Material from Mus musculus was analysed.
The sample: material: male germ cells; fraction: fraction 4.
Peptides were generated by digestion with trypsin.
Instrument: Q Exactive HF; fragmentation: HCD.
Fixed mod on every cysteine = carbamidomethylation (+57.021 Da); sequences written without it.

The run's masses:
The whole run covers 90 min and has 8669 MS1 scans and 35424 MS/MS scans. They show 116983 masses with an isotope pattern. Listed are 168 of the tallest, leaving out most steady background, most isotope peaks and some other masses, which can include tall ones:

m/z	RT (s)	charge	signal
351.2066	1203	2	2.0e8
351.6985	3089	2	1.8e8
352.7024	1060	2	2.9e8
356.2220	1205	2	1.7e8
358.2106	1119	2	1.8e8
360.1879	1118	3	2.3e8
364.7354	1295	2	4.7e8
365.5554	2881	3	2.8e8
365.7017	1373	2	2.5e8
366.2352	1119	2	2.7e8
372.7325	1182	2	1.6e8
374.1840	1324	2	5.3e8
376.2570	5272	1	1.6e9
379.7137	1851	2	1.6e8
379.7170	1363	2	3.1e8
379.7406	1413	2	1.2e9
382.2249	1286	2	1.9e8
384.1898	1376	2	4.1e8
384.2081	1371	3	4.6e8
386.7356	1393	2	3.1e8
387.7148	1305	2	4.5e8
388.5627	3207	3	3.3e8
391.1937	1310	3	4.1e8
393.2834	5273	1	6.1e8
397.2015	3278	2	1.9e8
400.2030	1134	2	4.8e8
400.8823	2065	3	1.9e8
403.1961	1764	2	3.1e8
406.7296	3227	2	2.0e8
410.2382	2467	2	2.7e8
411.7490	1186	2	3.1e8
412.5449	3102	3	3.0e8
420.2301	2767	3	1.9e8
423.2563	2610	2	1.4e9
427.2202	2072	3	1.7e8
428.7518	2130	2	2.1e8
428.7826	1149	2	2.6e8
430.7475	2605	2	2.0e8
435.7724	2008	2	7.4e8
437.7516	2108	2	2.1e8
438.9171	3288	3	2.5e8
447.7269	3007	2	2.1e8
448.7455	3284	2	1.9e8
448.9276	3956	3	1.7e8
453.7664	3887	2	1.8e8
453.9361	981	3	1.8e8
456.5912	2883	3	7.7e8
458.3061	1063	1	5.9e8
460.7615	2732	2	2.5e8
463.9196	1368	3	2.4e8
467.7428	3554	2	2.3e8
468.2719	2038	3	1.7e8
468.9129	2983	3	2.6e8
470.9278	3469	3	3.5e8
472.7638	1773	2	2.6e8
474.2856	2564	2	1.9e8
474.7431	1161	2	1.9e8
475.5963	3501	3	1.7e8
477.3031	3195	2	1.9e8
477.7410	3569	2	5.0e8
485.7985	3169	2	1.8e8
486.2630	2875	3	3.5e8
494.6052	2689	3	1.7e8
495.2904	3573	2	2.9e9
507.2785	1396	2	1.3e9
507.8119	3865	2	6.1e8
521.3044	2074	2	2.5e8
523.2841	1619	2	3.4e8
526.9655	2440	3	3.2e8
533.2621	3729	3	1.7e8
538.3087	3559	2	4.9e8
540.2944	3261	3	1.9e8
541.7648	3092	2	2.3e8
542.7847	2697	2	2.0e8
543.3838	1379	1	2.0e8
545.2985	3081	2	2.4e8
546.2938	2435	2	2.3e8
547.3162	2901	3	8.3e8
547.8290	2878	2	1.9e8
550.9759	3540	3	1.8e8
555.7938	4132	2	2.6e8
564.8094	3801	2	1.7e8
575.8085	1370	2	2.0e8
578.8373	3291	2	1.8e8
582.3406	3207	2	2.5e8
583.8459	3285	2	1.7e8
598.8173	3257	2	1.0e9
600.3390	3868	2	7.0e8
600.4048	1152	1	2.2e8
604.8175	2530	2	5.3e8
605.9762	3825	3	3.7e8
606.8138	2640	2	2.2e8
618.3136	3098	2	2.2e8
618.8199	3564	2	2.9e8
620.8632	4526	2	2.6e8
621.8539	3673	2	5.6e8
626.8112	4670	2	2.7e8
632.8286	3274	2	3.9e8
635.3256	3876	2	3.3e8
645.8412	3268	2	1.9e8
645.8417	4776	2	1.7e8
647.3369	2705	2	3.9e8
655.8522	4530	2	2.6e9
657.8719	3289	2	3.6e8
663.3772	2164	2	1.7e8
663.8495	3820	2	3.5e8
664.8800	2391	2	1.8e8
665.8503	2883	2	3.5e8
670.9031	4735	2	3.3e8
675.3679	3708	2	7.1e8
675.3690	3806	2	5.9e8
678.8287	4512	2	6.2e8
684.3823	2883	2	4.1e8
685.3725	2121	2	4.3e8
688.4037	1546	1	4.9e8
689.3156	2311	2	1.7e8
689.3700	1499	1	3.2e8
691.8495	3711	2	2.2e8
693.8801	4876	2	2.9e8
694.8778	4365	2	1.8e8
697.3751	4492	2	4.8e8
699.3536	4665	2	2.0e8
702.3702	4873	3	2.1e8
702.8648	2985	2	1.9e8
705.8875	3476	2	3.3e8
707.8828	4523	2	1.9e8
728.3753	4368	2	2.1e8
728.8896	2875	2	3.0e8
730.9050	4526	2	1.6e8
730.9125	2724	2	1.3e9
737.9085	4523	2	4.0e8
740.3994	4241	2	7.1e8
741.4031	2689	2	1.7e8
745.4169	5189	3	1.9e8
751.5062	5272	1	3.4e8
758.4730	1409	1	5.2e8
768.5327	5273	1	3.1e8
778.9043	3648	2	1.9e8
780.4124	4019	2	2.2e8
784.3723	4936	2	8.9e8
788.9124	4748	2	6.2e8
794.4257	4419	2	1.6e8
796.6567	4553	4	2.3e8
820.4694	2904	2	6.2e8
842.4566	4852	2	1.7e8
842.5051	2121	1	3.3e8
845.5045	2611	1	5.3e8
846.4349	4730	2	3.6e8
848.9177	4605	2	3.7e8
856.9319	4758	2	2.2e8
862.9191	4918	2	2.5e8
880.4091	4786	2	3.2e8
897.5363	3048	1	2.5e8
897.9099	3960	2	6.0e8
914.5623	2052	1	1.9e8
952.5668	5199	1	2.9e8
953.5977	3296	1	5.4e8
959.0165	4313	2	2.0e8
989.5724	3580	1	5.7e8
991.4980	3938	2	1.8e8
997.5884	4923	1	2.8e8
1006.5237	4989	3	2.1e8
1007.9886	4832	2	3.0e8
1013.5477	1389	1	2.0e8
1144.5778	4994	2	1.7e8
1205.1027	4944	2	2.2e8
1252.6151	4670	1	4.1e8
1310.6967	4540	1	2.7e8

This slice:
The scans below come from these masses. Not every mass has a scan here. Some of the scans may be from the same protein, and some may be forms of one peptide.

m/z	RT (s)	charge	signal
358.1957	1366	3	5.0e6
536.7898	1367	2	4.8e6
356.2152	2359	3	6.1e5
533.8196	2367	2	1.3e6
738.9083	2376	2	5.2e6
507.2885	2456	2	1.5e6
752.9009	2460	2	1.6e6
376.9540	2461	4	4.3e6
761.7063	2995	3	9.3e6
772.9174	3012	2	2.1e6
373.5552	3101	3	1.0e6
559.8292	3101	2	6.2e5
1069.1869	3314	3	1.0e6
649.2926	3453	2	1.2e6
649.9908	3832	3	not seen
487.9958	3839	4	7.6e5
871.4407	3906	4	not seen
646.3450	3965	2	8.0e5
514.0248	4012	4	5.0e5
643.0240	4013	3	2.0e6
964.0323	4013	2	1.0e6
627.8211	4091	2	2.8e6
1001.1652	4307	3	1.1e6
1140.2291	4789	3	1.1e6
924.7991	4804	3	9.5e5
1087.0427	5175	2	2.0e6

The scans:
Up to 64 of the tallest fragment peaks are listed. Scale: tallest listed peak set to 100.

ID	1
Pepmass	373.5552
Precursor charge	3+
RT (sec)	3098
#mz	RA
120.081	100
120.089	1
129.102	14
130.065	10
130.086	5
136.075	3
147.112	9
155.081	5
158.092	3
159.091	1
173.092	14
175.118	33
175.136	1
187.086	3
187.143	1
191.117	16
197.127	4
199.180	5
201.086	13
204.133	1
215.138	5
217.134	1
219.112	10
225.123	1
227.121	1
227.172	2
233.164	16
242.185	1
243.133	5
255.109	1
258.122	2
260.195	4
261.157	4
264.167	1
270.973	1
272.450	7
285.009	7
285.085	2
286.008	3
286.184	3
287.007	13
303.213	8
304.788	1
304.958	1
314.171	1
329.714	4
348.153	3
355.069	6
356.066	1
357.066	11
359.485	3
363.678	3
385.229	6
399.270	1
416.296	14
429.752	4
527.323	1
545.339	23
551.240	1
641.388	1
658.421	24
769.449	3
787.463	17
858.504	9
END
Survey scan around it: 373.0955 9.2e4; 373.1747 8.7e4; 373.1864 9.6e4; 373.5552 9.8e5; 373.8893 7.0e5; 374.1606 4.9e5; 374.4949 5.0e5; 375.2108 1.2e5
Peak identities:
m/z 175.118: y1
m/z 303.213: y2
m/z 416.296: y3
m/z 545.339: y4
m/z 658.421: y5
m/z 329.714: y5^2
m/z 787.463: y6
m/z 858.504: y7
m/z 429.752: y7^2
m/z 261.157: b2
m/z 158.092: y1-17
m/z 286.184: y2-17
m/z 399.270: y3-17
m/z 527.323: y4-18
m/z 264.167: y4-18^2
m/z 641.388: y5-17
m/z 769.449: y6-18
m/z 385.229: y6-18^2
m/z 233.164: a2
m/z 173.092: AE-28 internal
m/z 191.117: FA-28 internal
m/z 201.086: AE internal
m/z 215.138: EL-28 internal
m/z 219.112: FA internal
m/z 225.123: EL-18 internal
m/z 242.185: IK internal
m/z 243.133: EL internal
m/z 314.171: AEL internal
m/z 348.153: FAE internal
m/z 120.081: imm(F)
Top hit: LFAELEIKR
Confidence: 0.99
Other possibilities: none
Protein: DnaJ homolog subfamily C member 8 (Dnajc8, Q6NZB0)

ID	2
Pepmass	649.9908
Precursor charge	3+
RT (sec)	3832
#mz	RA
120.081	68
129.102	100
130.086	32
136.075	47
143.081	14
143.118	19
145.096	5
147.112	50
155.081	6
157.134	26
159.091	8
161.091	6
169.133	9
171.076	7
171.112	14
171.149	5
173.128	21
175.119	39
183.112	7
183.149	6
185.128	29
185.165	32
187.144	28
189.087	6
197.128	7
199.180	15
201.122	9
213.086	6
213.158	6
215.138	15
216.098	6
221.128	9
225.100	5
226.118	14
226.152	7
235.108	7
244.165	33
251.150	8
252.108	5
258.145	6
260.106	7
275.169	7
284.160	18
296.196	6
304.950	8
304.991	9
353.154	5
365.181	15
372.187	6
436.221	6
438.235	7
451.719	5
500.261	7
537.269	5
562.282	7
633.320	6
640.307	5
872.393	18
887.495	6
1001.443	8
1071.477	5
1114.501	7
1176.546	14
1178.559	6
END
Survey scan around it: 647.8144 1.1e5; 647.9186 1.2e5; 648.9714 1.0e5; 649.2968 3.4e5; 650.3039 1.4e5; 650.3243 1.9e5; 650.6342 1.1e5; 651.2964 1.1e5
Peak identities:
m/z 147.112: y1
m/z 562.282: y4
m/z 633.320: y5
m/z 1176.546: y10
m/z 189.087: b2
m/z 129.102: y1-18
m/z 130.086: y1-17
m/z 171.076: b2-18
m/z 284.160: b3-18
m/z 161.091: a2
m/z 372.187: NKE internal
m/z 120.081: imm(F)
Top hit: STLVNKEPDSMLAHMFK
Confidence: 0.90
Other possibilities: none
Protein: BTB/POZ domain-containing protein KCTD9 (Kctd9, A0AA74KUV6)

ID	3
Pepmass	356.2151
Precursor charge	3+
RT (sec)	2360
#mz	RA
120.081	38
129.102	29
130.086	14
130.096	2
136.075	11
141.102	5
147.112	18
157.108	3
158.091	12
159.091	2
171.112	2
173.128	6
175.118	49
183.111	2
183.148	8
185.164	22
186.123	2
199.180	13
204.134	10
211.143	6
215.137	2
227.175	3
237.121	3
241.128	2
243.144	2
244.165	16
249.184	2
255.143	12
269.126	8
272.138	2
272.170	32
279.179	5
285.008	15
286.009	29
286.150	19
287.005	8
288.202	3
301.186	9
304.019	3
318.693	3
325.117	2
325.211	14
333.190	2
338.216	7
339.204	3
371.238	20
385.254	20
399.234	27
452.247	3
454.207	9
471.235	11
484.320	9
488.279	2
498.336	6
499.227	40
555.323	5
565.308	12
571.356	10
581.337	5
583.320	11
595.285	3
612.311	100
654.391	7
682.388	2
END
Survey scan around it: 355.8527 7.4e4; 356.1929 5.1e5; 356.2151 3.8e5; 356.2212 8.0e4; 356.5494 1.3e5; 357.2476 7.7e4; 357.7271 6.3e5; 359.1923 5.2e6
Peak identities:
m/z 175.118: y1
m/z 272.170: y2
m/z 385.254: y3
m/z 484.320: y4
m/z 571.356: y5
m/z 286.150: b2
m/z 399.234: b3
m/z 583.320: b5
m/z 682.388: b6
m/z 157.108: y1-18
m/z 158.091: y1-17
m/z 255.143: y2-17
m/z 269.126: b2-17
m/z 565.308: b5-18
m/z 371.238: a3
m/z 555.323: a5
m/z 654.391: a6
Top hit: RELPSVLPR
Confidence: 0.99
Other possibilities: none
Protein: FIGNL1-interacting regulator of recombination and mitosis (Firrm, Q3TQQ9)

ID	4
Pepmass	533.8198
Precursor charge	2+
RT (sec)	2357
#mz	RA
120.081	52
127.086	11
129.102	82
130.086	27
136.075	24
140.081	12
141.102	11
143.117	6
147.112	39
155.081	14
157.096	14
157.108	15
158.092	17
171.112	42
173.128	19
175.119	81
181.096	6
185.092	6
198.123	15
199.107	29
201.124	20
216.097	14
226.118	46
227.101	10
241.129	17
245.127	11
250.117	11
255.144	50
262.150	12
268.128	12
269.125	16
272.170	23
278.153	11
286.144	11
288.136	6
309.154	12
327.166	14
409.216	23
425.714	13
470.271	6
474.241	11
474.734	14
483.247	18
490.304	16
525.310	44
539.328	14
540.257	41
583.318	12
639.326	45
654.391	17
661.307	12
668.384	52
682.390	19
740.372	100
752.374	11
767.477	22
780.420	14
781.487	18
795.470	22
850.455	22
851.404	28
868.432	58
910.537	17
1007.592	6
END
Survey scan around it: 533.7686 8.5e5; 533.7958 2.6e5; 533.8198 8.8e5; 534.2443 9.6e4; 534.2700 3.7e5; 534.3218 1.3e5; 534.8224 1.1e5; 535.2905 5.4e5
The same neutral mass as scan 3, in a different charge state and at about the same time. The peaks in common include scan 3's b5, b6, y1 and y2.
Peak identities:
m/z 175.119: y1
m/z 272.170: y2
m/z 781.487: y7
m/z 910.537: y8
m/z 583.318: b5
m/z 682.390: b6
m/z 795.470: b7
m/z 157.108: y1-18
m/z 158.092: y1-17
m/z 255.144: y2-17
m/z 269.125: b2-17
m/z 654.391: a6
m/z 767.477: a7
m/z 525.310: prec-17^2
Top hit: RELPSVLPR
Confidence: 0.99
Other possibilities: none
Protein: FIGNL1-interacting regulator of recombination and mitosis (Firrm, Q3TQQ9)

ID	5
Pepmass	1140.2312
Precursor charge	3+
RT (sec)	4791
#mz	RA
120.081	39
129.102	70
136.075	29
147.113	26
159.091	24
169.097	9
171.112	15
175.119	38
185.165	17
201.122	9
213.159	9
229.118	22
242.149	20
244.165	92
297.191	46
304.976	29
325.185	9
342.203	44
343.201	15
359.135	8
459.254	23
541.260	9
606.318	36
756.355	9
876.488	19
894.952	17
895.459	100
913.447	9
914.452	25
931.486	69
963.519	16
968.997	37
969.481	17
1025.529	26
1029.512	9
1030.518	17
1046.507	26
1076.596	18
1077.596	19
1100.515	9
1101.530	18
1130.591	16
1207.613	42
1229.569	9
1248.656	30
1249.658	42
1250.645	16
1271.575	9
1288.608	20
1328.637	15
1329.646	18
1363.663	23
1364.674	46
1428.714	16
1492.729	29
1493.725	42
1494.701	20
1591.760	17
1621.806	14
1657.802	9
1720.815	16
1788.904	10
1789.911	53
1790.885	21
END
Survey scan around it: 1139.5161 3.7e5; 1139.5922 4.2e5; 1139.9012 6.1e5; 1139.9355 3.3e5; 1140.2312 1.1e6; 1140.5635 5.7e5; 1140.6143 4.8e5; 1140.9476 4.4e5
Peak identities:
m/z 147.113: y1
m/z 244.165: y2
m/z 459.254: y4
m/z 606.318: y5
m/z 931.486: y8
m/z 1046.507: y9
m/z 1288.608: y11
m/z 1101.530: y19^2
m/z 242.149: b3
m/z 129.102: y1-18
m/z 1271.575: y11-17
m/z 120.081: imm(F)
Top hit: AAVSASLSNMVLAPTLQSMQQNQDPEVFSQPK selected as M+2
Confidence: 0.90
Other possibilities: none
Protein: mRNA-decapping enzyme 1A (Dcp1a, Q91YD3)

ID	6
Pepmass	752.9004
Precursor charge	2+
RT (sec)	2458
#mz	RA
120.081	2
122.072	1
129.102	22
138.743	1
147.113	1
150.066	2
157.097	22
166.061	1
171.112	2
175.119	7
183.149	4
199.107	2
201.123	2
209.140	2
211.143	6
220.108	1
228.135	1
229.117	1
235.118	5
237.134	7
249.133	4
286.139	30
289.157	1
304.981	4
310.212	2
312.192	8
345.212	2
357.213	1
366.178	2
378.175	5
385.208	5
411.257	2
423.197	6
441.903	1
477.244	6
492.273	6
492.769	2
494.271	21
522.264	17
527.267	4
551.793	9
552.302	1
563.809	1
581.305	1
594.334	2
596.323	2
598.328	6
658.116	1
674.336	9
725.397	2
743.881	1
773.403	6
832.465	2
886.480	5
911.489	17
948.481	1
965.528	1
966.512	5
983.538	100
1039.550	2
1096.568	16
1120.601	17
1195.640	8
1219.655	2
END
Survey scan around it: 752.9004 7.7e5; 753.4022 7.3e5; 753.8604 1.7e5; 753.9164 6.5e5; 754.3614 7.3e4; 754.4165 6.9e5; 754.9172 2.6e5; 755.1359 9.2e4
Peak identities:
m/z 175.119: y1
m/z 289.157: y2
m/z 527.267: y4
m/z 674.336: y5
m/z 773.403: y6
m/z 886.480: y7
m/z 983.538: y8
m/z 492.273: y8^2
m/z 1120.601: y9
m/z 1219.655: y10
m/z 157.097: b2
m/z 286.139: b3
m/z 385.208: b4
m/z 522.264: b5
m/z 965.528: y8-18
m/z 966.512: y8-17
m/z 551.793: y9-18^2
m/z 129.102: a2
m/z 357.213: a4
m/z 494.271: a5
m/z 183.149: PL-28 internal
m/z 201.123: VE-28 internal
m/z 209.140: VH-28 internal
m/z 211.143: PL internal
m/z 229.117: VE internal
m/z 235.118: HP internal
m/z 237.134: VH internal
m/z 310.212: PLV internal
m/z 366.178: EVH internal
m/z 594.334: PLVFH internal
m/z 120.081: imm(F)
Top hit: GVEVHPLVFHTNR
Confidence: 0.99
Other possibilities: none
Protein: GTP-binding nuclear protein Ran (Ran, P62827)

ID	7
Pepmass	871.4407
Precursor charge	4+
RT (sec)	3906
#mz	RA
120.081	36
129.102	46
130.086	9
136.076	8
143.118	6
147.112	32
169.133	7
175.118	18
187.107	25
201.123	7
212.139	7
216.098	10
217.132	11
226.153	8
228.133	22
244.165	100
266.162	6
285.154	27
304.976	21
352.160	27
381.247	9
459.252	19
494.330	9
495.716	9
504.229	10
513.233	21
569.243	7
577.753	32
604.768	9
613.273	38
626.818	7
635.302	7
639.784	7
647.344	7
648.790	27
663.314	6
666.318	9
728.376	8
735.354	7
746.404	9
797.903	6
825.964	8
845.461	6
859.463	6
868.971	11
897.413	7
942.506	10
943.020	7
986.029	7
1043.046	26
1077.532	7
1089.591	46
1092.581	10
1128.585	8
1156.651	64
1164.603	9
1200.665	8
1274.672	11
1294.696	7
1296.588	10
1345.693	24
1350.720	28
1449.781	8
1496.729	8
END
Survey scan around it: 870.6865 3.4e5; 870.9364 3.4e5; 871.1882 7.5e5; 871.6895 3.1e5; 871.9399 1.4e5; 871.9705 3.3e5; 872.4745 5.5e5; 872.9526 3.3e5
Peak identities:
m/z 147.112: y1
m/z 244.165: y2
m/z 459.252: y4
m/z 1156.651: y11
m/z 1350.720: y13
m/z 1449.781: y14
m/z 868.971: y17^2
m/z 942.506: y18^2
m/z 986.029: y19^2
m/z 1043.046: y20^2
m/z 1092.581: y21^2
m/z 352.160: b3
m/z 666.318: b6
m/z 897.413: b9
m/z 513.233: b10^2
m/z 577.753: b11^2
m/z 613.273: b12^2
m/z 1296.588: b13
m/z 648.790: b13^2
m/z 129.102: y1-18
m/z 130.086: y1-17
m/z 226.153: y2-18
m/z 504.229: b10-18^2
m/z 569.243: b11-17^2
m/z 604.768: b12-17^2
m/z 639.784: b13-18^2
m/z 187.107: a2
m/z 201.123: SL internal
m/z 216.098: SQ internal
m/z 266.162: HK internal
m/z 285.154: AVN internal
m/z 120.081: imm(F)
Top hit: DVHKGESGSQEAAVNSFSSLVGHPVTSTVISQPK selected as M+3
Confidence: 0.99
Other possibilities: none
Protein: Protein AF-10 (Mllt10, O54826)

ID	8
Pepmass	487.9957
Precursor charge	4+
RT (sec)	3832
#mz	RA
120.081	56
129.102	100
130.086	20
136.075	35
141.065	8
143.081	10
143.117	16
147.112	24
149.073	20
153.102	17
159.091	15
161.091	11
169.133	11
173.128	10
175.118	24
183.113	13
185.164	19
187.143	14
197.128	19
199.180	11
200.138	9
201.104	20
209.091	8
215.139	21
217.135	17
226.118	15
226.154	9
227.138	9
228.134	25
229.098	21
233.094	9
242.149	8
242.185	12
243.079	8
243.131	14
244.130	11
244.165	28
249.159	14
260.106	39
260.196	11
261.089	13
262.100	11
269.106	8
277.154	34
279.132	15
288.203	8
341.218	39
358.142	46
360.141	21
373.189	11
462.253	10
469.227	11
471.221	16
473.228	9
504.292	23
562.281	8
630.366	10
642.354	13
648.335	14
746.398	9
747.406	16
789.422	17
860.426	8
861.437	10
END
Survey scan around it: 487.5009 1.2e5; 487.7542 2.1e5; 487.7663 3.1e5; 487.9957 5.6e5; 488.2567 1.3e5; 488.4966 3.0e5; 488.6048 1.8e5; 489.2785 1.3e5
Peak identities:
m/z 147.112: y1
m/z 562.281: y4
m/z 746.398: y6
m/z 129.102: y1-18
m/z 130.086: y1-17
m/z 277.154: y2-17
m/z 860.426: y7-17
m/z 161.091: a2
m/z 120.081: imm(F)
m/z 747.406: y6 isotope
m/z 861.437: y7-17 isotope
Top hit: STLVNKEPDSMLAHMFK selected as M+1
Confidence: 0.50
Other possibilities: none
Protein: BTB/POZ domain-containing protein KCTD9 (Kctd9, A0AA74KUV6), if the peptide is right

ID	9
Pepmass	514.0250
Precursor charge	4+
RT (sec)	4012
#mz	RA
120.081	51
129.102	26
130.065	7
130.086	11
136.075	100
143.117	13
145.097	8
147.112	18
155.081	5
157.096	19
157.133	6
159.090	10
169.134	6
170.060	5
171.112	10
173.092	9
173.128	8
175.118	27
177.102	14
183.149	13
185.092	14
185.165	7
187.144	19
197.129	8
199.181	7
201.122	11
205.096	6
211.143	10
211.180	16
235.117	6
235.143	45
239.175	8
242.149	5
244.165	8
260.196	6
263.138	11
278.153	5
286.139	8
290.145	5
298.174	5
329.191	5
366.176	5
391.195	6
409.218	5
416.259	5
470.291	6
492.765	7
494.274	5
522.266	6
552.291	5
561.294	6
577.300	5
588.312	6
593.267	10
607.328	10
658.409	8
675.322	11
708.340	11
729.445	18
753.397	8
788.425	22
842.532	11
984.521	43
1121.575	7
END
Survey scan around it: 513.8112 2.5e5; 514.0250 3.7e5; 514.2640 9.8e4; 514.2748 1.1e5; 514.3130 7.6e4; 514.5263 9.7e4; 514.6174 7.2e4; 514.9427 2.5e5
Peak identities:
m/z 175.118: y1
m/z 290.145: y2
m/z 391.195: y3
m/z 675.322: y5
m/z 984.521: y8
m/z 492.765: y8^2
m/z 1121.575: y9
m/z 561.294: y9^2
m/z 753.397: y13^2
m/z 263.138: b2
m/z 552.291: y9-18^2
m/z 235.143: a2
m/z 129.102: GV-28 internal
m/z 143.117: VA-28 internal
m/z 145.097: AT-28 internal
m/z 155.081: AT-18 internal
m/z 157.096: GV internal
m/z 171.112: VA internal
m/z 173.092: AT internal
m/z 183.149: PL-28 internal
m/z 211.143: PL internal
m/z 235.117: HP internal
m/z 286.139: GVE internal
m/z 366.176: EVH internal
m/z 120.081: imm(F)
m/z 136.075: imm(Y)
Top hit: YVATLGVEVHPLVFHTN[Deamidated]R
Confidence: 0.90
Other possibilities: none
Protein: GTP-binding nuclear protein Ran (Ran, P62827)

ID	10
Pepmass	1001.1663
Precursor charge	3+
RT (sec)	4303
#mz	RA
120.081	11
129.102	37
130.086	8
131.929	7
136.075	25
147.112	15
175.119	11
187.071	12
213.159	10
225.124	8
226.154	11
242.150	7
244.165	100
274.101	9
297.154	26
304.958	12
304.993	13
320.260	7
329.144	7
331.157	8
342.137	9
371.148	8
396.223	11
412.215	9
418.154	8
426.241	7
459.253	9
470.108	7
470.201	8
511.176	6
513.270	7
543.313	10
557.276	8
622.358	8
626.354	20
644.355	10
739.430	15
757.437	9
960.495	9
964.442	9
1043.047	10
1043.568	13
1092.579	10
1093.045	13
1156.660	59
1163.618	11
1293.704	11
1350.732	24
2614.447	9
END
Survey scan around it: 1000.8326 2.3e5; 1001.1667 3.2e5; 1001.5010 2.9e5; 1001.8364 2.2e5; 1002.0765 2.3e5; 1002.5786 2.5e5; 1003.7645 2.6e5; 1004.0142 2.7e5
Peak identities:
m/z 147.112: y1
m/z 244.165: y2
m/z 459.253: y4
m/z 1156.660: y11
m/z 1293.704: y12
m/z 1350.732: y13
m/z 1043.047: y20^2
m/z 1092.579: y21^2
m/z 1163.618: y23^2
m/z 187.071: b2
m/z 274.101: b3
m/z 418.154: b5
m/z 129.102: y1-18
m/z 130.086: y1-17
m/z 226.154: y2-18
m/z 213.159: LV internal
m/z 242.150: AAV internal
m/z 329.144: QEA internal
m/z 120.081: imm(F)
Top hit: GESGSQEAAVNSFSSLVGHPVTSTVISQPK selected as M+1
Confidence: 0.90
Other possibilities: none
Protein: Protein AF-10 (Mllt10, O54826)

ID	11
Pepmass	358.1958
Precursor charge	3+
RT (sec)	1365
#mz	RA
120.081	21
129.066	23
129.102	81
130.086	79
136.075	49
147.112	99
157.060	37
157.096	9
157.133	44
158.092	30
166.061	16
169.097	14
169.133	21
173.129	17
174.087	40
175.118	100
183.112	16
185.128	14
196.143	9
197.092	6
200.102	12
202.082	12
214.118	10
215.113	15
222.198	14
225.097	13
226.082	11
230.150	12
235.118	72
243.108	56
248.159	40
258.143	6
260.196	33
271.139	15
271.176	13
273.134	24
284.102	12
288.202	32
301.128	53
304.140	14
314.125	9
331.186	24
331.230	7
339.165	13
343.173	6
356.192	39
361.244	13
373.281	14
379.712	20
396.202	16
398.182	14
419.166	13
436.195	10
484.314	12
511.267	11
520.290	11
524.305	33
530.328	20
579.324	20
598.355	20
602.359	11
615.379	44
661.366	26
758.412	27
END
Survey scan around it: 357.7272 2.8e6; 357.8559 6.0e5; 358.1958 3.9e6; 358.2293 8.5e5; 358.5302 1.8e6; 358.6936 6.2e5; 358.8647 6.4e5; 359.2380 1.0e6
Peak identities:
m/z 147.112: y1
m/z 248.159: y2
m/z 361.244: y3
m/z 524.305: y4
m/z 661.366: y5
m/z 331.186: y5^2
m/z 758.412: y6
m/z 379.712: y6^2
m/z 129.102: y1-18
m/z 130.086: y1-17
m/z 230.150: y2-18
m/z 398.182: PHY internal
m/z 436.195: NSPH internal
m/z 511.267: PHYL internal
m/z 136.075: imm(Y)
Top hit: INSPHYLTK
Confidence: 0.99
Other possibilities: none
Protein: Calpain-7 (Capn7, Q9R1S8)

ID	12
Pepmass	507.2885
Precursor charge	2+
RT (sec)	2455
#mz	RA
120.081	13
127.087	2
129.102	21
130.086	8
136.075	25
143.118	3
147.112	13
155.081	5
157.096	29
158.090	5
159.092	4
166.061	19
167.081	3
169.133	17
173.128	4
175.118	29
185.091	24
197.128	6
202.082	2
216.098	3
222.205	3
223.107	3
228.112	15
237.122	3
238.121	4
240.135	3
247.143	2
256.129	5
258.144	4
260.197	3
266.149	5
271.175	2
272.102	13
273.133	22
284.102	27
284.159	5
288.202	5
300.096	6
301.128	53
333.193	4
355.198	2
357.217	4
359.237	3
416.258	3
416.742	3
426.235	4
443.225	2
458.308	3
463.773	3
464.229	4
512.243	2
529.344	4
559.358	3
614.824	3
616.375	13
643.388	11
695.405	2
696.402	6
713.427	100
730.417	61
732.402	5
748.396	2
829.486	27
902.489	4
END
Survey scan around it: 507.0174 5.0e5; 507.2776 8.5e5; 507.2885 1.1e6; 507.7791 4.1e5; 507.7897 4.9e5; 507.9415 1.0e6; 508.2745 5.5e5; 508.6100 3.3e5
Peak identities:
m/z 175.118: y1
m/z 288.202: y2
m/z 416.258: y3
m/z 529.344: y4
m/z 643.388: y5
m/z 730.417: y6
m/z 829.486: y7
m/z 463.773: y8^2
m/z 185.091: b2
m/z 284.159: b3
m/z 158.090: y1-17
m/z 271.175: y2-17
m/z 167.081: b2-18
m/z 266.149: b3-18
m/z 157.096: a2
m/z 443.225: SNLQ internal
Top hit: SPVSNLQLR
Confidence: 0.99
Other possibilities: none
Protein: Protein AF-10 (Mllt10, O54826)

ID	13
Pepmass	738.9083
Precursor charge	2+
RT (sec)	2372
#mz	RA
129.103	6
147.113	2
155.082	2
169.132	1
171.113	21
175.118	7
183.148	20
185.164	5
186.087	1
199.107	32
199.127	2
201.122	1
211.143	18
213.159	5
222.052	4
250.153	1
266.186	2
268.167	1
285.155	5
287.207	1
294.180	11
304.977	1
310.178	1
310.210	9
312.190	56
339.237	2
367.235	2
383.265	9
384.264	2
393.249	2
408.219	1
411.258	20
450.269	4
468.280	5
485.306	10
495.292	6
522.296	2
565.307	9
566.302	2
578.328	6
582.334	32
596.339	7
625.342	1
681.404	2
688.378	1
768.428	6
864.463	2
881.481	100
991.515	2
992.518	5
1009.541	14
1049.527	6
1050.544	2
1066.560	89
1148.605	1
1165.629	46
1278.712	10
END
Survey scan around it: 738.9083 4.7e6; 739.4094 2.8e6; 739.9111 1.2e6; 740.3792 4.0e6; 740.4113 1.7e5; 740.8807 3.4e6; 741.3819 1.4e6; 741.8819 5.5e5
Peak identities:
m/z 175.118: y1
m/z 1066.560: y9
m/z 201.122: b2
m/z 411.258: b4
m/z 1049.527: y9-17
m/z 393.249: b4-18
m/z 1148.605: b11-17
m/z 383.265: a4
Top hit: SILPQAALEEIHR
Confidence: 0.80
Other possibilities: SIPLQAALEEIHR (0.05)
Two adjacent residues could be the other way round.
Protein: Short-chain dehydrogenase/reductase 3 (Dhrs3, O88876), if the peptide is right

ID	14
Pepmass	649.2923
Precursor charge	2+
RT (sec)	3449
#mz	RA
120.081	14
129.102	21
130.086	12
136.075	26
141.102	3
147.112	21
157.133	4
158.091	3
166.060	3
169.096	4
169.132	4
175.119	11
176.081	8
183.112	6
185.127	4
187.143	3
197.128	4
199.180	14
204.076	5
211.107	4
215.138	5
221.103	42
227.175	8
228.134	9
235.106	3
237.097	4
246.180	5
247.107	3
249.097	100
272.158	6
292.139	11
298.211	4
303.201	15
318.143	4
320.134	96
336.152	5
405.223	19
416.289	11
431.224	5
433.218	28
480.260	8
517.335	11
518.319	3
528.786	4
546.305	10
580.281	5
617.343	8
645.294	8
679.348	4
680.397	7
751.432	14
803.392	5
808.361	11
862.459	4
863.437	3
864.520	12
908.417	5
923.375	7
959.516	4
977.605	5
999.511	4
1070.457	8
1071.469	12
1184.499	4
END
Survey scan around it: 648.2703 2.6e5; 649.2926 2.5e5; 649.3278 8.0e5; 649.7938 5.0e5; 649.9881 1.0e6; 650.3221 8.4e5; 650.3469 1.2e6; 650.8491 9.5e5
Peak identities:
m/z 175.119: y1
m/z 645.294: y5
m/z 808.361: y6
m/z 1070.457: y8
m/z 1184.499: y9
m/z 228.134: b2
m/z 158.091: y1-17
m/z 211.107: b2-17
m/z 120.081: imm(F)
m/z 136.075: imm(Y)
Top hit: LNFDYSYGYR
Confidence: 0.90
Other possibilities: none
Protein: La ribonucleoprotein 1B (Larp1b, F6U5V1)

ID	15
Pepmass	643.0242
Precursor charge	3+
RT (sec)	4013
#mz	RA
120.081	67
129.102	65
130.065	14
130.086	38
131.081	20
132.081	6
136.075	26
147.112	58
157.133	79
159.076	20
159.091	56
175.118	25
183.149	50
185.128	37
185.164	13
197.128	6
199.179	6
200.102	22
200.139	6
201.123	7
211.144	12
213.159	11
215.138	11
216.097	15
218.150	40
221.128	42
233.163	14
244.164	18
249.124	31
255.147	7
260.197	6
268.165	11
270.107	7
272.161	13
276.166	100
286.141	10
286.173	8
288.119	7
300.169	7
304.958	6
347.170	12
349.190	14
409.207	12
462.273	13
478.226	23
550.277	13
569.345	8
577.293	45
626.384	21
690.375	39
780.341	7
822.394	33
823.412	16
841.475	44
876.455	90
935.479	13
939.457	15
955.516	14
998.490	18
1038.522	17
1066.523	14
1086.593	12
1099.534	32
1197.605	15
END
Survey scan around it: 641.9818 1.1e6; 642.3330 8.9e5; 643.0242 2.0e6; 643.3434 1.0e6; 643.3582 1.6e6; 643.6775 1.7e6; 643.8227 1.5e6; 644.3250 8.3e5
Peak identities:
m/z 175.118: y1
m/z 276.166: y2
m/z 478.226: y4
m/z 577.293: y5
m/z 690.375: y6
m/z 876.455: y7
m/z 1086.593: y9
m/z 626.384: b6
m/z 841.475: b8
m/z 286.141: VEG internal
m/z 159.091: imm(W)
Top hit: KIVEGVSQPIWLVSDTR
Confidence: 0.99
Other possibilities: none
Protein: Phosphomevalonate kinase (Pmvk, Q9D1G2)

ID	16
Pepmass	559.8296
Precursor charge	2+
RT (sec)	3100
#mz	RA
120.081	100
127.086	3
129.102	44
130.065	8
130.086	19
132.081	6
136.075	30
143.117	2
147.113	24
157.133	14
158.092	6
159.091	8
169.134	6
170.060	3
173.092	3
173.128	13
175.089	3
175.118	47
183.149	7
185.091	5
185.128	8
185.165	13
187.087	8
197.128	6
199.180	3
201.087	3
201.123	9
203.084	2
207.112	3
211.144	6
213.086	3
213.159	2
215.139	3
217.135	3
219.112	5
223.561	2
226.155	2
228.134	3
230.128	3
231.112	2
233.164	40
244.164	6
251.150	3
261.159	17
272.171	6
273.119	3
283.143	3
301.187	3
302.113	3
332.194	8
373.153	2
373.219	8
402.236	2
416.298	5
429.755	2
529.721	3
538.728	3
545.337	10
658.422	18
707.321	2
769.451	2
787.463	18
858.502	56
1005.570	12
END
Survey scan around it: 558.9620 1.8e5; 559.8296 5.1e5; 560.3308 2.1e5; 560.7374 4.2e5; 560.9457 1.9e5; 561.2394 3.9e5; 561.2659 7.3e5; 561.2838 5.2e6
The same neutral mass as scan 1, in a different charge state and at about the same time. Shared peaks include scan 1's b2, y1, y3, y4, y5, y6, y7 and y7^2.
Peak identities:
m/z 175.118: y1
m/z 416.298: y3
m/z 545.337: y4
m/z 658.422: y5
m/z 787.463: y6
m/z 858.502: y7
m/z 429.755: y7^2
m/z 1005.570: y8
m/z 261.159: b2
m/z 332.194: b3
m/z 158.092: y1-17
m/z 769.451: y6-18
m/z 233.164: a2
m/z 173.092: AE-28 internal
m/z 201.087: AE internal
m/z 219.112: FA internal
m/z 120.081: imm(F)
Top hit: LFAELEIKR
Confidence: 0.99
Other possibilities: none
Protein: DnaJ homolog subfamily C member 8 (Dnajc8, Q6NZB0)

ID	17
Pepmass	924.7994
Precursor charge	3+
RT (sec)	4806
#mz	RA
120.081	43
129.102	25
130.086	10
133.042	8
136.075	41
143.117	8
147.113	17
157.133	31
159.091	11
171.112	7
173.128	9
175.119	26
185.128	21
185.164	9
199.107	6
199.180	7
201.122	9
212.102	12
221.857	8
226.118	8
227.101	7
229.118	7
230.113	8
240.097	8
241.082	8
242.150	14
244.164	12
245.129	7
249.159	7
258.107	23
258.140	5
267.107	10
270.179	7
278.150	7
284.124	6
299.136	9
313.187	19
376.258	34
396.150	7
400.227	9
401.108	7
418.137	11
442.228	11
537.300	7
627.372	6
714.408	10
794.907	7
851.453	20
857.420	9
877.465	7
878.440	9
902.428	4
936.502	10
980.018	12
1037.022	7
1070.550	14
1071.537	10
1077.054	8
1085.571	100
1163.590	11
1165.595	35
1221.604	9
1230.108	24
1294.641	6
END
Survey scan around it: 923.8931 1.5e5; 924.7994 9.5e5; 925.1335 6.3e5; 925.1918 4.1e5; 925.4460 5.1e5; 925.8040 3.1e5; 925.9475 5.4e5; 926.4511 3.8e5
Peak identities:
m/z 175.119: y1
m/z 400.227: y3
m/z 627.372: y5
m/z 794.907: y13^2
m/z 851.453: y14^2
m/z 936.502: y16^2
m/z 980.018: y17^2
m/z 1085.571: y19^2
m/z 1165.595: y20^2
m/z 1230.108: y21^2
m/z 185.128: b2
m/z 313.187: b3
m/z 442.228: b4
m/z 1077.054: y19-17^2
m/z 1221.604: y21-17^2
m/z 157.133: a2
m/z 143.117: GI-28 internal
m/z 171.112: GI internal
m/z 212.102: PN internal
m/z 226.118: PQ internal
m/z 230.113: QE-28 internal
m/z 240.097: QE-18 internal
m/z 242.150: LQ internal
m/z 258.107: QE internal
m/z 299.136: PNS internal
m/z 418.137: QEC internal
m/z 120.081: imm(F)
m/z 133.042: imm(C(cam))
m/z 159.091: imm(W)
Top hit: ALQECPNSGILWSEAVFLEARPQR selected as M+1
Confidence: 0.90
Other possibilities: none
Protein: Pre-mRNA-processing factor 6 (Prpf6, Q91YR7)

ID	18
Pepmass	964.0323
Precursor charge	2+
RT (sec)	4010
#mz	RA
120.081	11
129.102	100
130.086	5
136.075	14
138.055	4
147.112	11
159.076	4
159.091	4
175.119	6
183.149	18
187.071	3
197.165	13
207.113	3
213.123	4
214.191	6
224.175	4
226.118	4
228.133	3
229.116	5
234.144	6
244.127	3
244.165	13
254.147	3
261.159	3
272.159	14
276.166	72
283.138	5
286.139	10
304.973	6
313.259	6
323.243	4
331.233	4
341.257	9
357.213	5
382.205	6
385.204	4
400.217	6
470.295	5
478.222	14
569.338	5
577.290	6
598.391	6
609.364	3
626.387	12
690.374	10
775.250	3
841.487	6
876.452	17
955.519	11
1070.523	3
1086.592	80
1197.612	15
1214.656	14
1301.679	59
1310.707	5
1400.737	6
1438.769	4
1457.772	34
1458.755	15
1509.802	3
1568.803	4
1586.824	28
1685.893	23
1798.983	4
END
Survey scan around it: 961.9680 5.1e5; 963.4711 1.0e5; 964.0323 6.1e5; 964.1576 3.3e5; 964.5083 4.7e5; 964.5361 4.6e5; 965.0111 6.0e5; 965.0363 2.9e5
The same neutral mass as scan 15, at another charge and at about the same time. The peaks in common include scan 15's b8, y1, y2, y4, y5, y6, y7 and y9.
Peak identities:
m/z 175.119: y1
m/z 276.166: y2
m/z 478.222: y4
m/z 577.290: y5
m/z 690.374: y6
m/z 876.452: y7
m/z 1086.592: y9
m/z 1214.656: y10
m/z 1301.679: y11
m/z 1400.737: y12
m/z 1457.772: y13
m/z 1586.824: y14
m/z 1685.893: y15
m/z 1798.983: y16
m/z 341.257: b3
m/z 470.295: b4
m/z 626.387: b6
m/z 841.487: b8
m/z 1197.612: y10-17
m/z 1568.803: y14-18
m/z 224.175: b2-18
m/z 323.243: b3-18
m/z 609.364: b6-17
m/z 214.191: a2
m/z 313.259: a3
m/z 598.391: a6
m/z 955.519: prec-17^2
m/z 187.071: EG internal
m/z 226.118: QP internal
m/z 229.116: VE internal
m/z 244.127: GVS internal
m/z 286.139: VEG internal
m/z 385.204: VEGV internal
m/z 159.091: imm(W)
Top hit: KIVEGVSQPIWLVSDTR
Confidence: 0.99
Other possibilities: none
Protein: Phosphomevalonate kinase (Pmvk, Q9D1G2)
Likely interfering peptide: SALFAQINQGESITHALK, charge 2, m/z 964.51; its peaks: y1 147.112, b2 159.076, b3 272.159, y3 331.233, y5 569.338, y12 1310.707, y13 1438.769, y14 1509.802

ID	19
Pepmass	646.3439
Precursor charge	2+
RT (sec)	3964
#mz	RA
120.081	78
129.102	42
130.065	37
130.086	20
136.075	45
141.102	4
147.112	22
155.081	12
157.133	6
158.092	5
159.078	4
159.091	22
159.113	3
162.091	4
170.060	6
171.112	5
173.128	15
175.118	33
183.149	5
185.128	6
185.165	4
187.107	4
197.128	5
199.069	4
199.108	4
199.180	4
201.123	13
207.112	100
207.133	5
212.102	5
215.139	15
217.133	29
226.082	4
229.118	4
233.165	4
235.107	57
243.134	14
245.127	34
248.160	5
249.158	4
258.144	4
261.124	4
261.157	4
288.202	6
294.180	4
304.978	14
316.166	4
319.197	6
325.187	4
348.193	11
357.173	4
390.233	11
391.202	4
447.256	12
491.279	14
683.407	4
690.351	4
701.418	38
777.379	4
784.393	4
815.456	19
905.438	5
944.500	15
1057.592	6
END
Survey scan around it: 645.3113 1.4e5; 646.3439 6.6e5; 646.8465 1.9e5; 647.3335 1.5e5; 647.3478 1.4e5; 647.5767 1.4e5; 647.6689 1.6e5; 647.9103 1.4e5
Peak identities:
m/z 147.112: y1
m/z 248.160: y2
m/z 319.197: y3
m/z 390.233: y4
m/z 491.279: y5
m/z 701.418: y7
m/z 815.456: y8
m/z 944.500: y9
m/z 1057.592: y10
m/z 235.107: b2
m/z 348.193: b3
m/z 129.102: y1-18
m/z 130.086: y1-17
m/z 683.407: y7-18
m/z 784.393: b7-17
m/z 207.112: a2
m/z 197.128: LT-18 internal
m/z 212.102: NP internal
m/z 215.139: LT internal
m/z 233.165: FL-28 internal
m/z 243.134: LE internal
m/z 261.157: FL internal
m/z 325.187: NPL internal
m/z 357.173: LEN internal
m/z 120.081: imm(F)
Top hit: SFLENPLTAATK
Confidence: 0.99
Other possibilities: none
Protein: Grainyhead-like protein 1 homolog (Grhl1, Q921D9)

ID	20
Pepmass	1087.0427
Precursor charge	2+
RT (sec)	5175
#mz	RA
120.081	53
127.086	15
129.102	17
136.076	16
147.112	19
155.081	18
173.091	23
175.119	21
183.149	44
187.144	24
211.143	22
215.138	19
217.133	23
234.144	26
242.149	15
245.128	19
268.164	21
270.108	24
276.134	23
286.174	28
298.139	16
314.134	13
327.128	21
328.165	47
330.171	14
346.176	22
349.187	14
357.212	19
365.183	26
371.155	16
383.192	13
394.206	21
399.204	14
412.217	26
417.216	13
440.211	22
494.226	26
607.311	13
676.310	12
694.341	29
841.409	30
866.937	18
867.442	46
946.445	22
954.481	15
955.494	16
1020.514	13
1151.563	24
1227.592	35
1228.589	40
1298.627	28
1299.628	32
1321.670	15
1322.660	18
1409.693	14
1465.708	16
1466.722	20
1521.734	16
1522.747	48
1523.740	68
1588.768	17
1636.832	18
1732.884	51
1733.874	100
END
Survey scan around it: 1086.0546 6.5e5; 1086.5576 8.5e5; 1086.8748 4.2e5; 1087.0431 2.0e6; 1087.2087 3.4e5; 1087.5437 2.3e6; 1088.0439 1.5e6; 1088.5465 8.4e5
Peak identities: none made
Top hit: no reliable match

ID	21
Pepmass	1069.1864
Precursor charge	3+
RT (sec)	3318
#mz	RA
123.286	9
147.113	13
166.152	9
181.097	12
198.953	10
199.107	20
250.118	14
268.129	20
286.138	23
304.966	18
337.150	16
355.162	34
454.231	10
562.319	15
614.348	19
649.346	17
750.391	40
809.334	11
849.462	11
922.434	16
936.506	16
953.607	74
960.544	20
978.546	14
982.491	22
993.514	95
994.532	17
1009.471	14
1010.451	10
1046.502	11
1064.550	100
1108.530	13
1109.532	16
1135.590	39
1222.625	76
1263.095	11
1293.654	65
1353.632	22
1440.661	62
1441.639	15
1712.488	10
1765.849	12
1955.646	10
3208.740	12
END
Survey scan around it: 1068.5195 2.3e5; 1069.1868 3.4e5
Peak identities:
m/z 147.113: y1
m/z 562.319: y5
m/z 649.346: y6
m/z 750.391: y7
m/z 849.462: y8
m/z 936.506: y9
m/z 993.514: y10
m/z 1064.550: y11
m/z 1135.590: y12
m/z 1222.625: y13
m/z 1293.654: y14
m/z 922.434: b8
m/z 1009.471: b9
m/z 1108.530: b10
m/z 1353.632: b13
m/z 1440.661: b14
m/z 181.097: PT-18 internal
m/z 199.107: PT internal
m/z 268.129: SPT-18 internal
m/z 286.138: SPT internal
m/z 1109.532: b10 isotope
Top hit: NQENVSHLSVSSASPTSSVASAAGSVTSSSLQK selected as M+1
Confidence: 0.99
Other possibilities: none
Protein: Protein AF-10 (Mllt10, O54826)

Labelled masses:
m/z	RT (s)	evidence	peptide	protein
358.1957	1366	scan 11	INSPHYLTK	Capn7
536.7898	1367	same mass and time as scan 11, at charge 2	INSPHYLTK	Capn7
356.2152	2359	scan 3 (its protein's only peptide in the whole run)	RELPSVLPR	Firrm (rests on one peptide)
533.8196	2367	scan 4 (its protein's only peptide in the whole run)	RELPSVLPR	Firrm (rests on one peptide)
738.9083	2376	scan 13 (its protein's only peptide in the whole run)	SILPQAALEEIHR (uncertain)	Dhrs3, if the peptide is right (rests on one peptide)
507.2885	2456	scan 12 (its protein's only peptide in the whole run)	SPVSNLQLR	Mllt10 (rests on one peptide)
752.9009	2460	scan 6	GVEVHPLVFHTNR	Ran
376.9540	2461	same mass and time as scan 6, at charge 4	GVEVHPLVFHTNR	Ran
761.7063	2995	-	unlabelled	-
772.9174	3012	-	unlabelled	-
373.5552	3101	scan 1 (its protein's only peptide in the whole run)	LFAELEIKR	Dnajc8 (rests on one peptide)
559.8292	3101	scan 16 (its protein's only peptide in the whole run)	LFAELEIKR	Dnajc8 (rests on one peptide)
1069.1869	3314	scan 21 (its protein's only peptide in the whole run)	NQENVSHLSVSSASPTSSVASAAGSVTSSSLQK selected as M+1	Mllt10 (rests on one peptide)
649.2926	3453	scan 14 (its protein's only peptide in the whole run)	LNFDYSYGYR	Larp1b (rests on one peptide)
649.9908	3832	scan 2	STLVNKEPDSMLAHMFK	Kctd9
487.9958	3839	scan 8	STLVNKEPDSMLAHMFK selected as M+1 (only a guess)	Kctd9, if the peptide is right
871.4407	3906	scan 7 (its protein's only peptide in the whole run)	DVHKGESGSQEAAVNSFSSLVGHPVTSTVISQPK selected as M+3	Mllt10 (rests on one peptide)
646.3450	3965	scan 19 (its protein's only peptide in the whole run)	SFLENPLTAATK	Grhl1 (rests on one peptide)
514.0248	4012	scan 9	YVATLGVEVHPLVFHTN[Deamidated]R	Ran
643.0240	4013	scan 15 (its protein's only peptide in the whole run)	KIVEGVSQPIWLVSDTR	Pmvk (rests on one peptide)
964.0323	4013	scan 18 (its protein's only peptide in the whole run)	KIVEGVSQPIWLVSDTR	Pmvk (rests on one peptide)
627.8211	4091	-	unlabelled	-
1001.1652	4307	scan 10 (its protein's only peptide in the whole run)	GESGSQEAAVNSFSSLVGHPVTSTVISQPK selected as M+1	Mllt10 (rests on one peptide)
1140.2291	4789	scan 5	AAVSASLSNMVLAPTLQSMQQNQDPEVFSQPK selected as M+2	Dcp1a
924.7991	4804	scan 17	ALQECPNSGILWSEAVFLEARPQR selected as M+1	Prpf6
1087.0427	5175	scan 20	unlabelled	-

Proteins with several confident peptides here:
- Scans 6 and 9: 2 peptides of GTP-binding nuclear protein Ran (Ran, P62827). These scans cover residues 39-56 of its 216 residues.
- Scans 7, 10, 12 and 21: 4 peptides of Protein AF-10 (Mllt10, O54826). These scans cover residues 398-431, 486-518 and 691-699 of its 1068 residues.